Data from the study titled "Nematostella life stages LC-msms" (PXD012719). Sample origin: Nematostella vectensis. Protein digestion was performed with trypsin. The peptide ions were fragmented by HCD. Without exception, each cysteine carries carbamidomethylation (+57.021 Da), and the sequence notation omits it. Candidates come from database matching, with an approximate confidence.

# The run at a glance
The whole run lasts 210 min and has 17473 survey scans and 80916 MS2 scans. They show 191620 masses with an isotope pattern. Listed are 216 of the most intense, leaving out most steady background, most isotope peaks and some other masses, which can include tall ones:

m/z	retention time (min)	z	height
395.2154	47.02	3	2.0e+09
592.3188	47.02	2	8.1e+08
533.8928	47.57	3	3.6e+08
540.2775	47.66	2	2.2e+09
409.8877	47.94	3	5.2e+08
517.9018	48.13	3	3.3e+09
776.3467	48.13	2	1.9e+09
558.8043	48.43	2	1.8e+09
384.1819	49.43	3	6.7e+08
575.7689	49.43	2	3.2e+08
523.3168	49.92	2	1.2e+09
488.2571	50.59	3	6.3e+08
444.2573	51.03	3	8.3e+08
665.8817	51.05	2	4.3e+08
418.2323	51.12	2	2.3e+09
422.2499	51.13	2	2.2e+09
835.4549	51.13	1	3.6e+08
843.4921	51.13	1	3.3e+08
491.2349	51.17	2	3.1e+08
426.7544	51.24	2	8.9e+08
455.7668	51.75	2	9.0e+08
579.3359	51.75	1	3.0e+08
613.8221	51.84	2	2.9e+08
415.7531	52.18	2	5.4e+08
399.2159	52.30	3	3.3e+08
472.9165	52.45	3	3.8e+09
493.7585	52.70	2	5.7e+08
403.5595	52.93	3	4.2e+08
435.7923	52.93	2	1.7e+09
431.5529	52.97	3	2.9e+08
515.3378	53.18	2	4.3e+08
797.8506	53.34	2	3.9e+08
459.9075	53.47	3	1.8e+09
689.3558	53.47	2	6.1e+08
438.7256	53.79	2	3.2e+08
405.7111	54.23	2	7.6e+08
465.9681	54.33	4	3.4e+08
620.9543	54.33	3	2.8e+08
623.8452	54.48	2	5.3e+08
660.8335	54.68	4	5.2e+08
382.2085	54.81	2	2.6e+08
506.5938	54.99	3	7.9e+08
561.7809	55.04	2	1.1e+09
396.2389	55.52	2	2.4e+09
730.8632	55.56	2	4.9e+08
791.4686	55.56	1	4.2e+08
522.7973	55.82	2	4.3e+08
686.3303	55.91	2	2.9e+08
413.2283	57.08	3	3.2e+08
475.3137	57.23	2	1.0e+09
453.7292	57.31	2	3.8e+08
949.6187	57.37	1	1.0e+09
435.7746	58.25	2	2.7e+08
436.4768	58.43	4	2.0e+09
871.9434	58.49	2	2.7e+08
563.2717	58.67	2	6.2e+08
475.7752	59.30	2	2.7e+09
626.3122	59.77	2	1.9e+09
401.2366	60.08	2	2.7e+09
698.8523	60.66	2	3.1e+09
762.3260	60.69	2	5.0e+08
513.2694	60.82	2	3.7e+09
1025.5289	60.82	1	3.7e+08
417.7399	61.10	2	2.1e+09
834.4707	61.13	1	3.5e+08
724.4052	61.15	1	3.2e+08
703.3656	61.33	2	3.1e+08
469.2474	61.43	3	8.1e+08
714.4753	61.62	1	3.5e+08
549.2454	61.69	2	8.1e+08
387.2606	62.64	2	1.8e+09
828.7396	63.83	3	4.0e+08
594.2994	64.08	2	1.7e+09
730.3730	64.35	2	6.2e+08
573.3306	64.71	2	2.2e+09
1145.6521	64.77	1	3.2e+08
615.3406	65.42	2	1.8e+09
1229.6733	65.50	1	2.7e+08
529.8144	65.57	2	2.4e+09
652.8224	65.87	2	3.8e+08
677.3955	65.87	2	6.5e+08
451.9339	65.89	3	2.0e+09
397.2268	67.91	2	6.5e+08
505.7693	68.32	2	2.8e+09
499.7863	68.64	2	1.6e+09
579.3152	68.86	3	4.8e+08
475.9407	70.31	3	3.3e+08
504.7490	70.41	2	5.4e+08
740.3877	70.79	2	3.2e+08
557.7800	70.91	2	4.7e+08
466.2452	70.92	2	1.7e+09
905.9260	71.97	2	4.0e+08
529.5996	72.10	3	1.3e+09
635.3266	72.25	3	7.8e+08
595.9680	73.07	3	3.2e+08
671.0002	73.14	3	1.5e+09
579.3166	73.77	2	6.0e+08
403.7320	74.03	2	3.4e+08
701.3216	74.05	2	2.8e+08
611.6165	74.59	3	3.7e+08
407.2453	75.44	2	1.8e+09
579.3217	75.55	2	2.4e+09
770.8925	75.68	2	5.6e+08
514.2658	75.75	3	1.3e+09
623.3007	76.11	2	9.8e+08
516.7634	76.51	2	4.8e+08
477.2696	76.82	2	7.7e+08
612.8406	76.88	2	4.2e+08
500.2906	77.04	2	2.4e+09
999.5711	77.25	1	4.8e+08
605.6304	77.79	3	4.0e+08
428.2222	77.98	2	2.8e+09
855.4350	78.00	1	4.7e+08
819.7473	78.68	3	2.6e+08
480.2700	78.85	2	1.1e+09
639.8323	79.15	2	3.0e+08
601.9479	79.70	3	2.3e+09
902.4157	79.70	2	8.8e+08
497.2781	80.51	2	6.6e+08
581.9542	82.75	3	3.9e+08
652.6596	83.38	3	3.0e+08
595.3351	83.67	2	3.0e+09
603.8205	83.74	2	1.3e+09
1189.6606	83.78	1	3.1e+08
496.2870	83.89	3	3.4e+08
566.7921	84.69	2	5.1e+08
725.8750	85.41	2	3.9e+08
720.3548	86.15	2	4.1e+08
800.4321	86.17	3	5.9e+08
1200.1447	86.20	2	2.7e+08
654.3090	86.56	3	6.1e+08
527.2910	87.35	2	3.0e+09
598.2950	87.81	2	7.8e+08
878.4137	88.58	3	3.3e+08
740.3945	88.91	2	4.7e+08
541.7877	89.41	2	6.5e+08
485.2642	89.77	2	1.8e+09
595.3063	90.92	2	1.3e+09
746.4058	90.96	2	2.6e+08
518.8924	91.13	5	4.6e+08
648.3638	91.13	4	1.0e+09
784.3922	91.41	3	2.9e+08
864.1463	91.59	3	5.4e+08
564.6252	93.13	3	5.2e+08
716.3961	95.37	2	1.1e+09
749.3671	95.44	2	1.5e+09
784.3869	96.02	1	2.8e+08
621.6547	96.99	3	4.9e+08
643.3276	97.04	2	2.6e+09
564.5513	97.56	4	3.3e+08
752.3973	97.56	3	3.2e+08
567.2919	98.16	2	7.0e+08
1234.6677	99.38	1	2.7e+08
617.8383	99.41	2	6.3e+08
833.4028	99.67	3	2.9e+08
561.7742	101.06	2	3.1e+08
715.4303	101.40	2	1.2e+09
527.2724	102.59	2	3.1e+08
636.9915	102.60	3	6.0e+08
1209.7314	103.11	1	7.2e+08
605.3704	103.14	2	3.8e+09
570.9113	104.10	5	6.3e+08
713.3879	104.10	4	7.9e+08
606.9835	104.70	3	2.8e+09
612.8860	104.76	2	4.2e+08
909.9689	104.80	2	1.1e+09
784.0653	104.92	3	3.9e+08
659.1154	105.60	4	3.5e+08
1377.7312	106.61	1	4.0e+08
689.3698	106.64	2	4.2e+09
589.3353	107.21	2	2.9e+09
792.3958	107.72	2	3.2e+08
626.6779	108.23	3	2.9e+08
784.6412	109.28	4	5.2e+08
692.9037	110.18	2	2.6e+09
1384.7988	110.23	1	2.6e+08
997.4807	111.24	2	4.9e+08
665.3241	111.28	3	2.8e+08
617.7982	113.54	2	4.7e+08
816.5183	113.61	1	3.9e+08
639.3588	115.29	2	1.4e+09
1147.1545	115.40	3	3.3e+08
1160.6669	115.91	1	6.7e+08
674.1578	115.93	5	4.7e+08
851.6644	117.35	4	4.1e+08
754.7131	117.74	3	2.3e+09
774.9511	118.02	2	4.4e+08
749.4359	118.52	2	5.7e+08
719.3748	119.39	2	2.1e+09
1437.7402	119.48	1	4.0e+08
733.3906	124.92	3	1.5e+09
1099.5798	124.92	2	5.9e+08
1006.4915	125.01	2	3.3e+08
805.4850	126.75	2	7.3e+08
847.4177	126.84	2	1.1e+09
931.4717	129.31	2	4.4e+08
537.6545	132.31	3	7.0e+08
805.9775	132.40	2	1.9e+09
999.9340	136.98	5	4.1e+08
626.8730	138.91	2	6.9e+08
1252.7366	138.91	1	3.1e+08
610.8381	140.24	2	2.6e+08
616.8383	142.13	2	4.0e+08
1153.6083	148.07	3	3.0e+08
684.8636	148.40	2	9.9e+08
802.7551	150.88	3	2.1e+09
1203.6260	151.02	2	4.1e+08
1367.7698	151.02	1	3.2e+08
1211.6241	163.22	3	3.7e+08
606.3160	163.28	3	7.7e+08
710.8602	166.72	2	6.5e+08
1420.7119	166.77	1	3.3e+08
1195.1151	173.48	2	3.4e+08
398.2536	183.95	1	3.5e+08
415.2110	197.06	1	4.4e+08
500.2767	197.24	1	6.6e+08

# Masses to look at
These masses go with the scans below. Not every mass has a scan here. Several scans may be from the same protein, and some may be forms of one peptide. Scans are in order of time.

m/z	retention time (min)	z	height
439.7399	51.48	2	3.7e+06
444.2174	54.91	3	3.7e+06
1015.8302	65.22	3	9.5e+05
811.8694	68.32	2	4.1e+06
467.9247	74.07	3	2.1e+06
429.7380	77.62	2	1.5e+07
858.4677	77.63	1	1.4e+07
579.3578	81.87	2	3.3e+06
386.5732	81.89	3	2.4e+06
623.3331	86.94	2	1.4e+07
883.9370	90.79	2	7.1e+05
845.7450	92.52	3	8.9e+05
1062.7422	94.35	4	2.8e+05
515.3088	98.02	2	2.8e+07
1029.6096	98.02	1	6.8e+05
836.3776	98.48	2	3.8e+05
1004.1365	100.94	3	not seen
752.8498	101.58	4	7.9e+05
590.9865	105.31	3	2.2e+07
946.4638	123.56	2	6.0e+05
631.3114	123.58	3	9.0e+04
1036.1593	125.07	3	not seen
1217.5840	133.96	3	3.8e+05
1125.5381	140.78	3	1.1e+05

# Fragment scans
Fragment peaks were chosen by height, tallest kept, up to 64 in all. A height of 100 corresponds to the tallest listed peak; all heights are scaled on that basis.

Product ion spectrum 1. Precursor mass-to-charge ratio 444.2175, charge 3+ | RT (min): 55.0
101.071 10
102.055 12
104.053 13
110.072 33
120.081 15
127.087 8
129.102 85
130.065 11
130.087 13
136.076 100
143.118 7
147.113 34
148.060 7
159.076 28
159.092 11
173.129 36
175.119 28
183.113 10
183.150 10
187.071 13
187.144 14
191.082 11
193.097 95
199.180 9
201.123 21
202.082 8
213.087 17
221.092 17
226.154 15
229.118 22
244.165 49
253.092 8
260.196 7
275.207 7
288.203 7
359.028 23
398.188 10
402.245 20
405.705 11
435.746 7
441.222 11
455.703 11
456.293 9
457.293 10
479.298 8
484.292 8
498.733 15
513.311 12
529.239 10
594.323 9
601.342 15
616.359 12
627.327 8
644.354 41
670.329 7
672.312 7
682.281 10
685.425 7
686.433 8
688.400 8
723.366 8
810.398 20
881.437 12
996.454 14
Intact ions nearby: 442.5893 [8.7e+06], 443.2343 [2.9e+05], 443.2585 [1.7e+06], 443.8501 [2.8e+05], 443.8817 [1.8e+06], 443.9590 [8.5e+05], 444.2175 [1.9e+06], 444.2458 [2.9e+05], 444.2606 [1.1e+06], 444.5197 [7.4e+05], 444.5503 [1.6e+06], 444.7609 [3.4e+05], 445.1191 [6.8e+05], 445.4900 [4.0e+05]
Best match: YWSNLYDNKK (0.30)
From: ubiquitinyl hydrolase 1 (NEMVEDRAFT_v1g241051, A7RVV5), if the peptide is right
Labelled peaks:
129.102	y(1)-H2O+
130.087	y(1)-NH3+
136.076	Y immonium
147.113	y(1)+
159.092	W immonium
275.207	y(2)+

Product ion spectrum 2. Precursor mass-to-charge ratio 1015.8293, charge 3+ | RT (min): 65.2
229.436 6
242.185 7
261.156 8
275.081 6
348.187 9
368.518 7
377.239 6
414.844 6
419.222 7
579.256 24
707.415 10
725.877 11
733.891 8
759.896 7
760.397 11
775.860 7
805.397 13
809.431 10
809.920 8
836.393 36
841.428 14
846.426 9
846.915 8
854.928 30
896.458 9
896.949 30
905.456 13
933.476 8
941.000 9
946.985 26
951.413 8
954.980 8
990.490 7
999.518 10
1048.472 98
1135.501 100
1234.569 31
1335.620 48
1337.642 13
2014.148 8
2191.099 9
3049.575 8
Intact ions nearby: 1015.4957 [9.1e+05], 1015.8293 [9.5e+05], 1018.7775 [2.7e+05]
Best match: LKTNHIGHTGYLNCVTVSPDGSLCASGGK isolated at M+2 (0.90)
From: Small ribosomal subunit protein RACK1 (NEMVEDRAFT_v1g167953, A7S9A5)
Labelled peaks:
242.185	b(2)+
261.156	y(3)+
275.081	internal NC
348.187	y(4)+
419.222	y(5)+
579.256	y(6)+
707.415	b(6)+
805.397	b(14)++
836.393	y(9)+
846.426	b(15)-NH3++
854.928	b(15)++
896.458	b(16)-H2O++
896.949	b(16)-NH3++
905.456	b(16)++
951.413	y(10)+
954.980	b(17)++
1048.472	y(11)+
1135.501	y(12)+
1234.569	y(13)+
1335.620	y(14)+

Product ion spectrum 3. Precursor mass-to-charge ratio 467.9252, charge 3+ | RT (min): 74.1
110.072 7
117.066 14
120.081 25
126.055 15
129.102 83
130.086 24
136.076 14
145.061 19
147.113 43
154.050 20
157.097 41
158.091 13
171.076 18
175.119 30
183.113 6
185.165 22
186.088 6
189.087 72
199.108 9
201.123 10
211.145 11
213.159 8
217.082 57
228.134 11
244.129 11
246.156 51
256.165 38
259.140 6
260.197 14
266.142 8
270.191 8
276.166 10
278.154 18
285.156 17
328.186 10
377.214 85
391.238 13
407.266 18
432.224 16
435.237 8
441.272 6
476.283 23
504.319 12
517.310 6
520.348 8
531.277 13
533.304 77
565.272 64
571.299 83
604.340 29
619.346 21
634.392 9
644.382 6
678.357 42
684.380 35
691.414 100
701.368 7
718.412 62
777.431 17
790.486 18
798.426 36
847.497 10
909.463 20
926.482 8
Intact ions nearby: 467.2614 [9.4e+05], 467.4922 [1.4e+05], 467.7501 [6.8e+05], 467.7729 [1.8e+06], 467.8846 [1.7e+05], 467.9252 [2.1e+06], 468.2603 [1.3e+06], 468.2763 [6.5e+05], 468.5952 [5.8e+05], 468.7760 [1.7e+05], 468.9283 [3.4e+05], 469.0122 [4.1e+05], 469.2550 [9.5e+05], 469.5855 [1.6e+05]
Best match: RLWDLNAGVTTR (0.99)
From: Small ribosomal subunit protein RACK1 (NEMVEDRAFT_v1g167953, A7S9A5)
Labelled peaks:
158.091	y(1)-NH3+
175.119	y(1)+
228.134	internal AGV
259.140	y(2)-NH3+
270.191	b(2)+
276.166	y(2)+
377.214	y(3)+
435.237	b(7)++
476.283	y(4)+
533.304	y(5)+
571.299	b(4)+
604.340	y(6)+
684.380	b(5)+
701.368	y(7)-NH3+
798.426	b(6)+
909.463	b(8)-NH3+
926.482	b(8)+

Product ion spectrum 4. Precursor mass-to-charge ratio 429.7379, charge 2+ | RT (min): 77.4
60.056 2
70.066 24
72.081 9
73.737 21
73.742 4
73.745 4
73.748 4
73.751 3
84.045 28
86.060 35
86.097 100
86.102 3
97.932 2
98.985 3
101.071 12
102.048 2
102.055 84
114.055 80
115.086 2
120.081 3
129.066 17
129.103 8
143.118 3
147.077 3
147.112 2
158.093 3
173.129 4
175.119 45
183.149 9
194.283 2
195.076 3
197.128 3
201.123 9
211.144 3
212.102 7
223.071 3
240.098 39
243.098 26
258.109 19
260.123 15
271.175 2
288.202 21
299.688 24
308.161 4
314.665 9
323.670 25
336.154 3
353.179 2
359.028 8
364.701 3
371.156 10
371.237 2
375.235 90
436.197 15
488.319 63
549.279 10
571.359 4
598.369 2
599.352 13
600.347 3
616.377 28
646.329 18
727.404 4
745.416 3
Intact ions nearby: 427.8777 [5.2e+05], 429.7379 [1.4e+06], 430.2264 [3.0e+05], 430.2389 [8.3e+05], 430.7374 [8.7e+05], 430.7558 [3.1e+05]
Best match: [Acetyl]-AEQLSLR (0.99)
From: Small ribosomal subunit protein RACK1 (NEMVEDRAFT_v1g167953, A7S9A5)
Labelled peaks:
84.045	E-H2O immonium
86.060	a(1)+
86.097	L/I immonium
101.071	Q immonium
102.055	E immonium
114.055	b(1)+
158.093	y(1)-NH3+
173.129	internal LS-CO
175.119	y(1)+
201.123	internal LS
240.098	internal EQ-H2O
243.098	b(2)+
258.109	internal EQ
271.175	y(2)-NH3+
288.202	y(2)+
299.688	y(5)-H2O++
364.701	y(6)-NH3++
371.156	b(3)+
375.235	y(3)+
488.319	y(4)+
598.369	y(5)-H2O+
599.352	y(5)-NH3+
616.377	y(5)+
727.404	y(6)-H2O+
745.416	y(6)+

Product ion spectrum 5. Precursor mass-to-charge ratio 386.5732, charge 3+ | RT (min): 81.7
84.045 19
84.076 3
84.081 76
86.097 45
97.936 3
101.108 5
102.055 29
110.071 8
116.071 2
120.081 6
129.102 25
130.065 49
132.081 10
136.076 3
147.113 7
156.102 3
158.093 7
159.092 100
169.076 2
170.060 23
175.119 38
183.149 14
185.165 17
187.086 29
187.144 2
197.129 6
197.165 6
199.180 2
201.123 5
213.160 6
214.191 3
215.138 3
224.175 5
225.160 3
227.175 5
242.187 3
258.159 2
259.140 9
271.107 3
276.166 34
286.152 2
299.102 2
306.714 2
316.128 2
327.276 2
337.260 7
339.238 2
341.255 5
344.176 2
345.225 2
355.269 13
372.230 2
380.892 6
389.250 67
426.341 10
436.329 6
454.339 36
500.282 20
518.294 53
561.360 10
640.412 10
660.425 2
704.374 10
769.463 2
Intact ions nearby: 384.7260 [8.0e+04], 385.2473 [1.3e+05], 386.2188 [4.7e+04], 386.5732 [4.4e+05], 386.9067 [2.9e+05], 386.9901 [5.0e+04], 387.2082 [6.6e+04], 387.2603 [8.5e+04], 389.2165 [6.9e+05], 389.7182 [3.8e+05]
Best match: KLIVWELTR (0.99)
From: Small ribosomal subunit protein RACK1 (NEMVEDRAFT_v1g167953, A7S9A5)
Labelled peaks:
84.045	E-H2O immonium
84.081	K-NH3 immonium
86.097	L/I immonium
101.108	a(1)+
102.055	E immonium
158.093	y(1)-NH3+
159.092	W immonium
175.119	y(1)+
185.165	internal IV-CO
187.144	internal LT-CO
197.129	internal LT-H2O
199.180	internal LI-CO
213.160	internal IV
214.191	a(2)+
215.138	internal LT
224.175	b(2)-H2O+
225.160	b(2)-NH3+
227.175	internal LI
242.187	b(2)+
258.159	y(2)-H2O+
259.140	y(2)-NH3+
276.166	y(2)+
316.128	internal WE
327.276	a(3)+
337.260	b(3)-H2O+
344.176	y(5)-NH3++
355.269	b(3)+
389.250	y(3)+
426.341	a(4)+
436.329	b(4)-H2O+
454.339	b(4)+
500.282	y(4)-H2O+
518.294	y(4)+
640.412	b(5)+
704.374	y(5)+
769.463	b(6)+

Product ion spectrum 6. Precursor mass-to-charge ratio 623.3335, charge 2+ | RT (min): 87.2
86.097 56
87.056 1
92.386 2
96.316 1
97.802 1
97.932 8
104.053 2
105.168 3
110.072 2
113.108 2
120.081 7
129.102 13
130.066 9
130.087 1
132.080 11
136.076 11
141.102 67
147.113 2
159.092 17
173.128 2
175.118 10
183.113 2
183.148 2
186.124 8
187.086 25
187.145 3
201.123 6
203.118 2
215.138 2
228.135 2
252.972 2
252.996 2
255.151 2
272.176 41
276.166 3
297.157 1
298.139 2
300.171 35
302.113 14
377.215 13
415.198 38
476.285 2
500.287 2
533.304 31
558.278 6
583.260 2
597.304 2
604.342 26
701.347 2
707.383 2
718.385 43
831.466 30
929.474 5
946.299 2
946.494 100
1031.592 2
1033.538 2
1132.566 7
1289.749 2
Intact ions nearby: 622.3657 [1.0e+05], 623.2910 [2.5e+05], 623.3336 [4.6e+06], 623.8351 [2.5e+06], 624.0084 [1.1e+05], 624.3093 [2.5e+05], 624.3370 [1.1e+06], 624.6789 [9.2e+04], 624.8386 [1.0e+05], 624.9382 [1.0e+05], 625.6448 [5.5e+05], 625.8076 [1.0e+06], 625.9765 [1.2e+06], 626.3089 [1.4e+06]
Compared with scan 3, the neutral mass is about 156.10 Da lighter. Shared peaks include scan 3's y(1)+, y(2)+, y(3)+, y(4)+, y(5)+ and y(6)+. Moved by the same mass: scan 3's b(4)+ to 415.198 (b(3)+ here).
Best match: LWDLNAGVTTR (0.99)
From: Small ribosomal subunit protein RACK1 (NEMVEDRAFT_v1g167953, A7S9A5)
Labelled peaks:
86.097	L/I immonium
87.056	N immonium
159.092	W immonium
173.128	internal VT-CO
175.118	y(1)+
183.113	internal VT-H2O
201.123	internal VT
228.135	internal LN
272.176	a(2)+
276.166	y(2)+
300.171	b(2)+
302.113	internal WD
377.215	y(3)+
415.198	b(3)+
476.285	y(4)+
533.304	y(5)+
558.278	y(10)-NH3++
604.342	y(6)+
718.385	y(7)+
831.466	y(8)+
929.474	y(9)-NH3+
946.494	y(9)+
1132.566	y(10)+

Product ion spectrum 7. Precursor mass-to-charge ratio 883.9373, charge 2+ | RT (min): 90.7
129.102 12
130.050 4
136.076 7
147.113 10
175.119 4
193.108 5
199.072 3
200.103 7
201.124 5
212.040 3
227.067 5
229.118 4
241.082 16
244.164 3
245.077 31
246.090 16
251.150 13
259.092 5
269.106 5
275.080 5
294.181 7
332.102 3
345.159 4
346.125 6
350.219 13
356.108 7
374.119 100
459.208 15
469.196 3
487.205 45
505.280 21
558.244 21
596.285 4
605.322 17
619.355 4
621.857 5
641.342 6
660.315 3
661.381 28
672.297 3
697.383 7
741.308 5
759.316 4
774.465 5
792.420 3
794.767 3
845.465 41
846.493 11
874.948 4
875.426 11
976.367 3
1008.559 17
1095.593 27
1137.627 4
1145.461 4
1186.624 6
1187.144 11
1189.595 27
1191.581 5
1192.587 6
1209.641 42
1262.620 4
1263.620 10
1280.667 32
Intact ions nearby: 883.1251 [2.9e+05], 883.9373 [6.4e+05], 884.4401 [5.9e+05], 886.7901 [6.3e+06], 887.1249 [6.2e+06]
Best match: [Acetyl]-SEDLANSYAIRPNFK (0.99)
From: Tctex1 domain-containing protein 2 (NEMVEDRAFT_v1g115245, A7SEG2)
Labelled peaks:
129.102	y(1)-H2O+
130.050	b(1)+
136.076	Y immonium
147.113	y(1)+
201.124	internal DL-CO
227.067	internal ED-H2O
229.118	internal DL
241.082	b(2)-H2O+
245.077	internal ED
259.092	b(2)+
294.181	y(2)+
346.125	a(3)+
356.108	b(3)-H2O+
374.119	b(3)+
459.208	a(4)+
469.196	b(4)-H2O+
487.205	b(4)+
505.280	y(4)+
558.244	b(5)+
605.322	y(10)++
661.381	y(5)+
697.383	y(12)++
741.308	b(7)-H2O+
759.316	b(7)+
774.465	y(6)+
875.426	precursor-NH3++
1008.559	y(8)+
1095.593	y(9)+
1209.641	y(10)+
1262.620	b(11)+
1280.667	y(11)+

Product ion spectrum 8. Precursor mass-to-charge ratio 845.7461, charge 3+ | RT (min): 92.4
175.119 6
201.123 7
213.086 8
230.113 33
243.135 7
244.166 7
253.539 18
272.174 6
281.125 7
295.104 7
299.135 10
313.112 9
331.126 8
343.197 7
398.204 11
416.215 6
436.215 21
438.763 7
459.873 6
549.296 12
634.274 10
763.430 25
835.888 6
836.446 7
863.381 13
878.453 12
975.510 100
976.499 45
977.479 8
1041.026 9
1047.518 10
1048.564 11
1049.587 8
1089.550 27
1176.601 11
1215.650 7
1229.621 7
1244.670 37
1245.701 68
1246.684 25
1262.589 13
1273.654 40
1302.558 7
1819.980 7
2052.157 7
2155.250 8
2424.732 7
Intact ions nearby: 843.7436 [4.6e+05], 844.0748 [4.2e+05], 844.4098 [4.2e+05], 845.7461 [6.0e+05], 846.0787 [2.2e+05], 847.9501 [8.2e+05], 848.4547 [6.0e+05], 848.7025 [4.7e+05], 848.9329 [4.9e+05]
Best match: GHN[Ammonia-loss]GWVTQIATNPSNPDTILSSSR (0.65)
From: Small ribosomal subunit protein RACK1 (NEMVEDRAFT_v1g167953, A7S9A5), if the peptide is right
Labelled peaks:
175.119	y(1)+
201.123	internal VT
213.086	internal PD
230.113	internal TQ
281.125	internal NPS-H2O
299.135	internal NPS
343.197	internal TQI
436.215	y(4)+
549.296	y(5)+
634.274	b(6)+
763.430	y(7)+
863.381	b(8)+
878.453	y(8)+
975.510	y(9)+
1047.518	b(10)+
1089.550	y(10)+
1176.601	y(11)+
1262.589	b(12)+
1273.654	y(12)+

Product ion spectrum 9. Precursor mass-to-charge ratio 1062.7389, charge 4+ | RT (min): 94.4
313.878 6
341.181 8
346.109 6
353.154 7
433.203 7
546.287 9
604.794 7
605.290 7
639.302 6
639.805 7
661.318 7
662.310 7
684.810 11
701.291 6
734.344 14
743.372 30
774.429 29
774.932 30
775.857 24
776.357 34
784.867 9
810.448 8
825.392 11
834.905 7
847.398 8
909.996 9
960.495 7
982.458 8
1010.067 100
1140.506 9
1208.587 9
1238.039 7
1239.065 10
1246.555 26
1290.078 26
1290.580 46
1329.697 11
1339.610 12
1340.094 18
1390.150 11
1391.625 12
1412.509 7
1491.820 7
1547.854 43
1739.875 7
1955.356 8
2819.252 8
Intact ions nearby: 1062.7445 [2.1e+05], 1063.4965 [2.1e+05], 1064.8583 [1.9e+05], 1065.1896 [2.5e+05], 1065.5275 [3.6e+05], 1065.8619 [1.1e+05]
Best match: TNHIGHTGYLNCVTVSPDGSLCASGGKDGQAMLWDLNDGK isolated at M+2 (0.90)
From: Small ribosomal subunit protein RACK1 (NEMVEDRAFT_v1g167953, A7S9A5)
Labelled peaks:
353.154	b(3)+
433.203	y(4)+
546.287	y(5)+
604.794	b(11)++
661.318	y(6)+
684.810	b(12)++
734.344	b(13)++
743.372	b(7)-H2O+
775.857	b(14)-H2O++
776.357	b(14)-NH3++
784.867	b(14)++
825.392	b(15)-H2O++
847.398	y(7)+
960.495	y(8)+
1140.506	y(22)++
1208.587	b(11)+
1238.039	y(24)-NH3++
1246.555	y(24)++
1290.078	y(25)++
1290.580	y(25)++ isotope
1339.610	y(26)++
1390.150	y(27)++
1955.356	b(37)-H2O++

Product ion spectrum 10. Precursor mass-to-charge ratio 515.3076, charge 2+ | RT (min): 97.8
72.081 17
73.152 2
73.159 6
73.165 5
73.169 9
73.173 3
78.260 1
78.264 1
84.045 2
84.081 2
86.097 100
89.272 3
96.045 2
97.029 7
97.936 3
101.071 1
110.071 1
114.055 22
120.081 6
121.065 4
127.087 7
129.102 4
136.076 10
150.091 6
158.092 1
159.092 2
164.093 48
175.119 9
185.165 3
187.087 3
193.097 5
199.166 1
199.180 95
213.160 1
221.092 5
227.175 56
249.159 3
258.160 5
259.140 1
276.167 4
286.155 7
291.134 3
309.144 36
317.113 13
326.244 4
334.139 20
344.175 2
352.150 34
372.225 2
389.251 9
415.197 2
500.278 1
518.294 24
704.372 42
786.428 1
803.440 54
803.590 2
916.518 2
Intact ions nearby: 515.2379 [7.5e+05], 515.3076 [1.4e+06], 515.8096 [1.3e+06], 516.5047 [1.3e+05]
Compared with scan 5, this peptide measures about 128.10 Da lighter. Recurring here: that scan's y(1)+, y(2)+, y(3)+, y(4)+ and y(5)+. Moved by the same mass: that scan's b(3)+ to 227.175 (b(2)+ here), b(4)+ to 326.244 (b(3)+ here).
Best match: LIVWELTR (0.99)
From: Small ribosomal subunit protein RACK1 (NEMVEDRAFT_v1g167953, A7S9A5)
Labelled peaks:
72.081	V immonium
84.045	E-H2O immonium
86.097	L/I immonium
158.092	y(1)-NH3+
159.092	W immonium
175.119	y(1)+
185.165	internal IV-CO
199.180	a(2)+
213.160	internal IV
227.175	b(2)+
258.160	y(2)-H2O+
259.140	y(2)-NH3+
276.167	y(2)+
286.155	internal VW
326.244	b(3)+
344.175	y(5)-NH3++
372.225	y(3)-NH3+
389.251	y(3)+
415.197	internal VWE
500.278	y(4)-H2O+
518.294	y(4)+
704.372	y(5)+
803.440	y(6)+
916.518	y(7)+

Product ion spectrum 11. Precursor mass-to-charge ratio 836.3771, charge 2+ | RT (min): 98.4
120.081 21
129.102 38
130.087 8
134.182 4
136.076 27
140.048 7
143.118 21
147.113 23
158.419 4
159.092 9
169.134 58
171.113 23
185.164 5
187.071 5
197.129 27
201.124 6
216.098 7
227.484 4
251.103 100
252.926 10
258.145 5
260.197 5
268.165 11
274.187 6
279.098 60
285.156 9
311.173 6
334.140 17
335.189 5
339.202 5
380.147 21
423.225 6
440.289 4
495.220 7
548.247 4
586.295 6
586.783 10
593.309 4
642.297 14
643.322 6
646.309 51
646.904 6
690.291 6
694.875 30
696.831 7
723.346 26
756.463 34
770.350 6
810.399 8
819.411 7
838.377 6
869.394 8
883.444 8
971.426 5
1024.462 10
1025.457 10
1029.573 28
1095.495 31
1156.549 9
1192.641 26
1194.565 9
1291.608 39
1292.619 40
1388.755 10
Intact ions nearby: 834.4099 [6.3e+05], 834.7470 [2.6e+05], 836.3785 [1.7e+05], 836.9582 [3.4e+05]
Best match: DYTPVAWDHYFEK isolated at M+1 (0.99)
From: Protein phosphatase methylesterase 1 (NEMVEDRAFT_v1g185277, A7S3L3)
Labelled peaks:
120.081	F immonium
129.102	y(1)-H2O+
130.087	y(1)-NH3+
136.076	Y immonium
143.118	internal VA-CO
147.113	y(1)+
159.092	W immonium
169.134	internal PV-CO
171.113	internal VA
197.129	internal PV
251.103	a(2)+
258.145	y(2)-H2O+
268.165	internal PVA
279.098	b(2)+
380.147	b(3)+
423.225	y(3)+
548.247	y(8)++
586.295	y(4)+
646.309	y(10)++
696.831	y(11)++
723.346	y(5)+
838.377	y(6)+
1024.462	y(7)+
1025.457	y(7)+ isotope
1095.495	y(8)+
1194.565	y(9)+
1291.608	y(10)+
1292.619	y(10)+ isotope

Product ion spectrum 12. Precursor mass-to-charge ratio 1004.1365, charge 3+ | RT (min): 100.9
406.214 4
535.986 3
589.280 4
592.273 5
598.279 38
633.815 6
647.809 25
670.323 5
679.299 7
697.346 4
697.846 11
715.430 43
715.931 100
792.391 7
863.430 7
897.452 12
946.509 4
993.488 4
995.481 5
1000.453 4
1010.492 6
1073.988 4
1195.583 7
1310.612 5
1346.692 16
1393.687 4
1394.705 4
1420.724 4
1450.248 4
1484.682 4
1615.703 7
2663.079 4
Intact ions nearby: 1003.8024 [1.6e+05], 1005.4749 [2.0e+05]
Best match: SLTGHNHFVSDVVMSSDGQFALSGSWDK isolated at M+2 (0.90)
From: Small ribosomal subunit protein RACK1 (NEMVEDRAFT_v1g167953, A7S9A5)
Labelled peaks:
589.280	b(11)-H2O++
592.273	y(5)+
598.279	b(11)++
647.809	b(12)++
679.299	y(6)+
697.346	b(13)++
697.846	b(13)++ isotope
792.391	y(7)+
863.430	y(8)+
993.488	b(9)+
1010.492	y(9)+
1195.583	y(11)+
1310.612	y(12)+
1393.687	b(13)+
1484.682	y(14)+
1615.703	y(15)+

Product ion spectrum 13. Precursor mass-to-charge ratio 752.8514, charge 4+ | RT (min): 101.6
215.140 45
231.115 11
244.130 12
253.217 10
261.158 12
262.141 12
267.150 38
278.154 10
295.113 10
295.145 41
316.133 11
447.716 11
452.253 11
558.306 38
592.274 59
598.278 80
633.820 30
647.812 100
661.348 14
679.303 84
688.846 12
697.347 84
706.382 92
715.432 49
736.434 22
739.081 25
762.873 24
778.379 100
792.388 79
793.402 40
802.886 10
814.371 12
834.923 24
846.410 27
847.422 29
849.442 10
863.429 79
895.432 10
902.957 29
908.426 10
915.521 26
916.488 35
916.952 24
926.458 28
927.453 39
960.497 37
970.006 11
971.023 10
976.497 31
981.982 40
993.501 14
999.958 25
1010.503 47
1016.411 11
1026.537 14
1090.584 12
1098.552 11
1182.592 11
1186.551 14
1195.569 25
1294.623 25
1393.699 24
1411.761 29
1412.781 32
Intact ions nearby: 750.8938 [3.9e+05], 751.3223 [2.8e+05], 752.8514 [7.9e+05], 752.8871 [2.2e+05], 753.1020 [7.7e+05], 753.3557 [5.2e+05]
Best match: SLTGHNHFVSDVVMSSDGQFALSGSWDK (0.90)
From: Small ribosomal subunit protein RACK1 (NEMVEDRAFT_v1g167953, A7S9A5)
Labelled peaks:
215.140	internal LT
231.115	internal VM
244.130	y(2)-H2O+
262.141	y(2)+
447.716	b(8)++
592.274	y(5)+
598.278	b(11)++
647.812	b(12)++
679.303	y(6)+
688.846	b(13)-NH3++
697.347	b(13)++
762.873	b(14)++
792.388	y(7)+
846.410	y(8)-NH3+
863.429	y(8)+
993.501	b(9)+
999.958	b(19)++
1010.503	y(9)+
1195.569	b(11)+
1294.623	b(12)+
1393.699	b(13)+

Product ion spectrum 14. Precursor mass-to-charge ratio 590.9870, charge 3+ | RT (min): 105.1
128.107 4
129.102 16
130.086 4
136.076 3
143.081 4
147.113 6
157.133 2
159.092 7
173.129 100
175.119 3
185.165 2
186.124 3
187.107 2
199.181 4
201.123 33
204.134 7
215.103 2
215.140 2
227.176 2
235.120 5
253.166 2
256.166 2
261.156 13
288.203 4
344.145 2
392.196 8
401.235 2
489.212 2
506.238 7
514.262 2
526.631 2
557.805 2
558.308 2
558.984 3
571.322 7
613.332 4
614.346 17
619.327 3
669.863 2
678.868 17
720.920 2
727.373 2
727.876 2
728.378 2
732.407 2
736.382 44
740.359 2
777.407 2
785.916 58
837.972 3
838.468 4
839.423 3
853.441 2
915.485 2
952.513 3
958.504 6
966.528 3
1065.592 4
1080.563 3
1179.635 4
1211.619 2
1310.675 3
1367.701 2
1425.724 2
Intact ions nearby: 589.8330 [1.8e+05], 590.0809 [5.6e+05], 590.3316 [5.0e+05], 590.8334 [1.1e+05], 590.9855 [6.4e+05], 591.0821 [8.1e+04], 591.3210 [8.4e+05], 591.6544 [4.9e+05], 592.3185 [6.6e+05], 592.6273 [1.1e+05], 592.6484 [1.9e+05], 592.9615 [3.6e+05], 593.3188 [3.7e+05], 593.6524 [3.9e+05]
Best match: SLVDELRPEIINMGGK (0.99)
From: Small ribosomal subunit protein RACK1 (NEMVEDRAFT_v1g167953, A7S9A5)
Labelled peaks:
129.102	y(1)-H2O+
130.086	y(1)-NH3+
147.113	y(1)+
173.129	a(2)+
186.124	y(2)-H2O+
187.107	y(2)-NH3+
199.181	internal II-CO
201.123	b(2)+
204.134	y(2)+
215.103	internal VD
227.176	internal II
261.156	y(3)+
344.145	internal VDE
392.196	y(4)+
489.212	y(5)-NH3+
506.238	y(5)+
514.262	internal DELR
557.805	y(10)++
558.308	y(10)++ isotope
614.346	y(11)++
619.327	y(6)+
669.863	y(12)-H2O++
678.868	y(12)++
727.373	y(13)-H2O++
727.876	y(13)-H2O++ isotope
728.378	y(13)-H2O++ 2nd isotope
732.407	y(7)+
736.382	y(13)++
777.407	y(14)-NH3++
785.916	y(14)++
958.504	y(9)+

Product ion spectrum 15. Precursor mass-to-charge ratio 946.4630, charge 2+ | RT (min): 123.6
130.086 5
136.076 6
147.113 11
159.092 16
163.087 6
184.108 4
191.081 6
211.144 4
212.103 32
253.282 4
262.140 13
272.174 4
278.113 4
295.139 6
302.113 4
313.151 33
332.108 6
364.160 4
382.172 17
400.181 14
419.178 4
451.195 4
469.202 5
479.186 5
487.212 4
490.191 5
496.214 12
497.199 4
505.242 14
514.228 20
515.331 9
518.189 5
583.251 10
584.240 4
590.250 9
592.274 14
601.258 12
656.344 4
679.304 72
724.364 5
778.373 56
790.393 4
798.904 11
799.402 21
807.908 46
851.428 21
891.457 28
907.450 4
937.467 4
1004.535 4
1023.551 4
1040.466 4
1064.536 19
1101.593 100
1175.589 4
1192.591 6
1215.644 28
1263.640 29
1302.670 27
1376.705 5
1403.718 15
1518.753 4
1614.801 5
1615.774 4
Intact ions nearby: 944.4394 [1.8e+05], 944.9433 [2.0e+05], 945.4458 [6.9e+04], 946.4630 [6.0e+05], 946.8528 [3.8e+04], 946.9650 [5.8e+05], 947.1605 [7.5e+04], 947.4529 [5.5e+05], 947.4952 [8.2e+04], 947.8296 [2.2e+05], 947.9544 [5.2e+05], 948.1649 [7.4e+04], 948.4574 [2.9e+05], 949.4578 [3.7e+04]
Best match: [Carbamyl]-FSPNTSNPIIVSSGWDK (0.85)
From: Small ribosomal subunit protein RACK1 (NEMVEDRAFT_v1g167953, A7S9A5)
Labelled peaks:
130.086	y(1)-NH3+
147.113	y(1)+
159.092	W immonium
163.087	a(1)+
184.108	internal PN-CO
191.081	b(1)+
211.144	internal PI
212.103	internal PN
262.140	y(2)+
278.113	b(2)+
295.139	internal PNT-H2O
302.113	internal WD
313.151	internal PNT
400.181	internal SPNT
505.242	y(4)+
514.228	internal PNTSN
590.250	b(5)+
592.274	y(5)+
679.304	y(6)+
778.373	y(7)+
798.904	y(15)-H2O++
799.402	y(15)-NH3++
807.908	y(15)++
851.428	y(16)++
891.457	y(8)+
937.467	precursor-H2O++
1004.535	y(9)+
1101.593	y(10)+
1215.644	y(11)+
1302.670	y(12)+
1403.718	y(13)+
1614.801	y(15)+

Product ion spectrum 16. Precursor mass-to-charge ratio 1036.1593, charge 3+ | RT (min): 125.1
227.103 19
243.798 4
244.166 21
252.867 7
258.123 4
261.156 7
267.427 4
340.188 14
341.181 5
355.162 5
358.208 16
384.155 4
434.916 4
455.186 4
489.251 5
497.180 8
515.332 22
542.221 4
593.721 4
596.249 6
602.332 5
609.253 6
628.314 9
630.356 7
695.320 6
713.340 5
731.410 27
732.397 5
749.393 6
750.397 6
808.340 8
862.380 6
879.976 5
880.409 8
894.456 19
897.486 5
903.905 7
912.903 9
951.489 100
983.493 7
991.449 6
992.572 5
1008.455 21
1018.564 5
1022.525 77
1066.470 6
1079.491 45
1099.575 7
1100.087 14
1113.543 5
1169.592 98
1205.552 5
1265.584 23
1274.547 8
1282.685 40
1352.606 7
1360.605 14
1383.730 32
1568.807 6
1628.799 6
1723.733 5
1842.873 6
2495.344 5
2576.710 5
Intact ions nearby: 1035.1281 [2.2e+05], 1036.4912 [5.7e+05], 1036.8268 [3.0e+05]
Best match: AQPHDCVSLAWSADGQTLFAGYTDNLIR (0.99)
From: Small ribosomal subunit protein RACK1 (NEMVEDRAFT_v1g167953, A7S9A5)
Labelled peaks:
258.123	internal AW
515.332	y(4)+
630.356	y(5)+
731.410	y(6)+
808.340	b(7)+
862.380	b(16)++
894.456	y(7)+
903.905	b(17)-H2O++
912.903	b(17)++
951.489	y(8)+
1008.455	b(9)+
1022.525	y(9)+
1079.491	b(10)+
1169.592	y(10)+
1265.584	b(11)+
1282.685	y(11)+
1352.606	b(12)+
1383.730	y(12)+
1568.807	y(14)+
1723.733	b(16)+

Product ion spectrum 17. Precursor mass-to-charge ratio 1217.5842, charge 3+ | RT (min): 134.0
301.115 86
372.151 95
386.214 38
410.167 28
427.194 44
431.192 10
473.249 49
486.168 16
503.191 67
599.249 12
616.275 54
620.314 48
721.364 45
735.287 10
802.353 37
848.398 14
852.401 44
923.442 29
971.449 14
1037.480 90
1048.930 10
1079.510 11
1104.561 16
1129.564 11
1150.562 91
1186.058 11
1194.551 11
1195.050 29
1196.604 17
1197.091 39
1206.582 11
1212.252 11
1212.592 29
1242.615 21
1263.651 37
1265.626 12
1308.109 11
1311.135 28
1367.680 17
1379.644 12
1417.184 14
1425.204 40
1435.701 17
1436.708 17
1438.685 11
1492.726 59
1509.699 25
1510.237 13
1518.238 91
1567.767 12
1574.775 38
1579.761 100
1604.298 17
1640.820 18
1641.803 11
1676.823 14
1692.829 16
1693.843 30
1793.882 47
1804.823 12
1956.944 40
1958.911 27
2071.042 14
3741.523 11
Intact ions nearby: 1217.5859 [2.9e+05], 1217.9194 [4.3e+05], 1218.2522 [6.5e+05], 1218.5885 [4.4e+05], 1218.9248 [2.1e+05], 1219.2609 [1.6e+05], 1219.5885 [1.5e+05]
Best match: DGQAMLWDLNDGKHLYTLSGGDIINAMTFSPNR (0.99)
From: Small ribosomal subunit protein RACK1 (NEMVEDRAFT_v1g167953, A7S9A5)
Labelled peaks:
301.115	b(3)+
372.151	b(4)+
386.214	y(3)+
473.249	y(4)+
486.168	b(5)-NH3+
503.191	b(5)+
599.249	b(6)-NH3+
616.275	b(6)+
620.314	y(5)+
721.364	y(6)+
802.353	b(7)+
852.401	y(7)+
923.442	y(8)+
971.449	b(17)-NH3++
1037.480	y(9)+
1150.562	y(10)+
1194.551	b(22)++
1195.050	b(22)++ isotope
1196.604	y(22)++
1263.651	y(11)+
1311.135	y(24)++
1367.680	y(25)++
1425.204	y(26)++
1435.701	y(13)+
1436.708	y(13)+ isotope
1492.726	y(14)+
1518.238	y(27)++
1574.775	y(28)++
1579.761	y(15)+
1692.829	y(16)+
1693.843	y(16)+ isotope
1793.882	y(17)+
1956.944	y(18)+
1958.911	b(17)+

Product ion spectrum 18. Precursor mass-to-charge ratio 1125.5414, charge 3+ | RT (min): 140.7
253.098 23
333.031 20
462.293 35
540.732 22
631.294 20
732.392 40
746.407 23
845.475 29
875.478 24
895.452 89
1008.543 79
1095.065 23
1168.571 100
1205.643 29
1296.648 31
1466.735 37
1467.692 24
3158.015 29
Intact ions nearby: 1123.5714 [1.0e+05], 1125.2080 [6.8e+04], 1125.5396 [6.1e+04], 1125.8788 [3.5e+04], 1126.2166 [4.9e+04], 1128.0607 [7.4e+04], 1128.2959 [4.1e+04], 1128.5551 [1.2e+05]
Best match: GTPGLTGLANLGNTCFMNSGLQCLSNTMTLTK isolated at M+2 (0.55)
From: ubiquitinyl hydrolase 1 (NEMVEDRAFT_v1g241051, A7RVV5), if the peptide is right
Labelled peaks:
462.293	y(4)+
895.452	y(8)+
1008.543	y(9)+
1168.571	y(10)+
1466.735	y(13)+

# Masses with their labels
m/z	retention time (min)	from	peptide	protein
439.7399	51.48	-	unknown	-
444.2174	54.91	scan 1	YWSNLYDNKK (only a guess)	ubiquitinyl hydrolase 1 (A7RVV5), if the peptide is right
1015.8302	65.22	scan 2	LKTNHIGHTGYLNCVTVSPDGSLCASGGK isolated at M+2	Small ribosomal subunit protein RACK1 (A7S9A5)
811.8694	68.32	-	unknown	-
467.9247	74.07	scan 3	RLWDLNAGVTTR	Small ribosomal subunit protein RACK1 (A7S9A5)
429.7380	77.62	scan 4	[Acetyl]-AEQLSLR	Small ribosomal subunit protein RACK1 (A7S9A5)
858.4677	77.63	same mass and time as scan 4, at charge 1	[Acetyl]-AEQLSLR	Small ribosomal subunit protein RACK1 (A7S9A5)
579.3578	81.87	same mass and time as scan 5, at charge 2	KLIVWELTR	Small ribosomal subunit protein RACK1 (A7S9A5)
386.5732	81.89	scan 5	KLIVWELTR	Small ribosomal subunit protein RACK1 (A7S9A5)
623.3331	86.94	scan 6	LWDLNAGVTTR	Small ribosomal subunit protein RACK1 (A7S9A5)
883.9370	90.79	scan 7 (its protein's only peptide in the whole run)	[Acetyl]-SEDLANSYAIRPNFK	Tctex1 domain-containing protein 2 (A7SEG2) (rests on one peptide)
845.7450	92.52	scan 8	GHN[Ammonia-loss]GWVTQIATNPSNPDTILSSSR (uncertain)	Small ribosomal subunit protein RACK1 (A7S9A5), if the peptide is right
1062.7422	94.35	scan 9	TNHIGHTGYLNCVTVSPDGSLCASGGKDGQAMLWDLNDGK isolated at M+2	Small ribosomal subunit protein RACK1 (A7S9A5)
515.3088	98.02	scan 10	LIVWELTR	Small ribosomal subunit protein RACK1 (A7S9A5)
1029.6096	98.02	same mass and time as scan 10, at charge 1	LIVWELTR	Small ribosomal subunit protein RACK1 (A7S9A5)
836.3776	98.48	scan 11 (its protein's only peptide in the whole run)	DYTPVAWDHYFEK isolated at M+1	Protein phosphatase methylesterase 1 (A7S3L3) (rests on one peptide)
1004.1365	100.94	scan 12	SLTGHNHFVSDVVMSSDGQFALSGSWDK isolated at M+2	Small ribosomal subunit protein RACK1 (A7S9A5)
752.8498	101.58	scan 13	SLTGHNHFVSDVVMSSDGQFALSGSWDK	Small ribosomal subunit protein RACK1 (A7S9A5)
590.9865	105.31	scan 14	SLVDELRPEIINMGGK	Small ribosomal subunit protein RACK1 (A7S9A5)
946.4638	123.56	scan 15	[Carbamyl]-FSPNTSNPIIVSSGWDK	Small ribosomal subunit protein RACK1 (A7S9A5)
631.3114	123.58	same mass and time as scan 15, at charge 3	[Carbamyl]-FSPNTSNPIIVSSGWDK	Small ribosomal subunit protein RACK1 (A7S9A5)
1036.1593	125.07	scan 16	AQPHDCVSLAWSADGQTLFAGYTDNLIR	Small ribosomal subunit protein RACK1 (A7S9A5)
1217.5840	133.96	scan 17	DGQAMLWDLNDGKHLYTLSGGDIINAMTFSPNR	Small ribosomal subunit protein RACK1 (A7S9A5)
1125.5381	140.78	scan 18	GTPGLTGLANLGNTCFMNSGLQCLSNTMTLTK isolated at M+2 (uncertain)	ubiquitinyl hydrolase 1 (A7RVV5), if the peptide is right

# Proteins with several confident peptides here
- Scans 2, 3, 4, 5, 6, 9, 10, 12, 13, 14, 15, 16 and 17: 12 peptides of Small ribosomal subunit protein RACK1 (NEMVEDRAFT_v1g167953, A7S9A5). These scans cover residues 2-8, 39-47, 58-85, 88-99, 156-172, 184-245 and 265-308 of its 315 residues. Scan 8 may belong here too.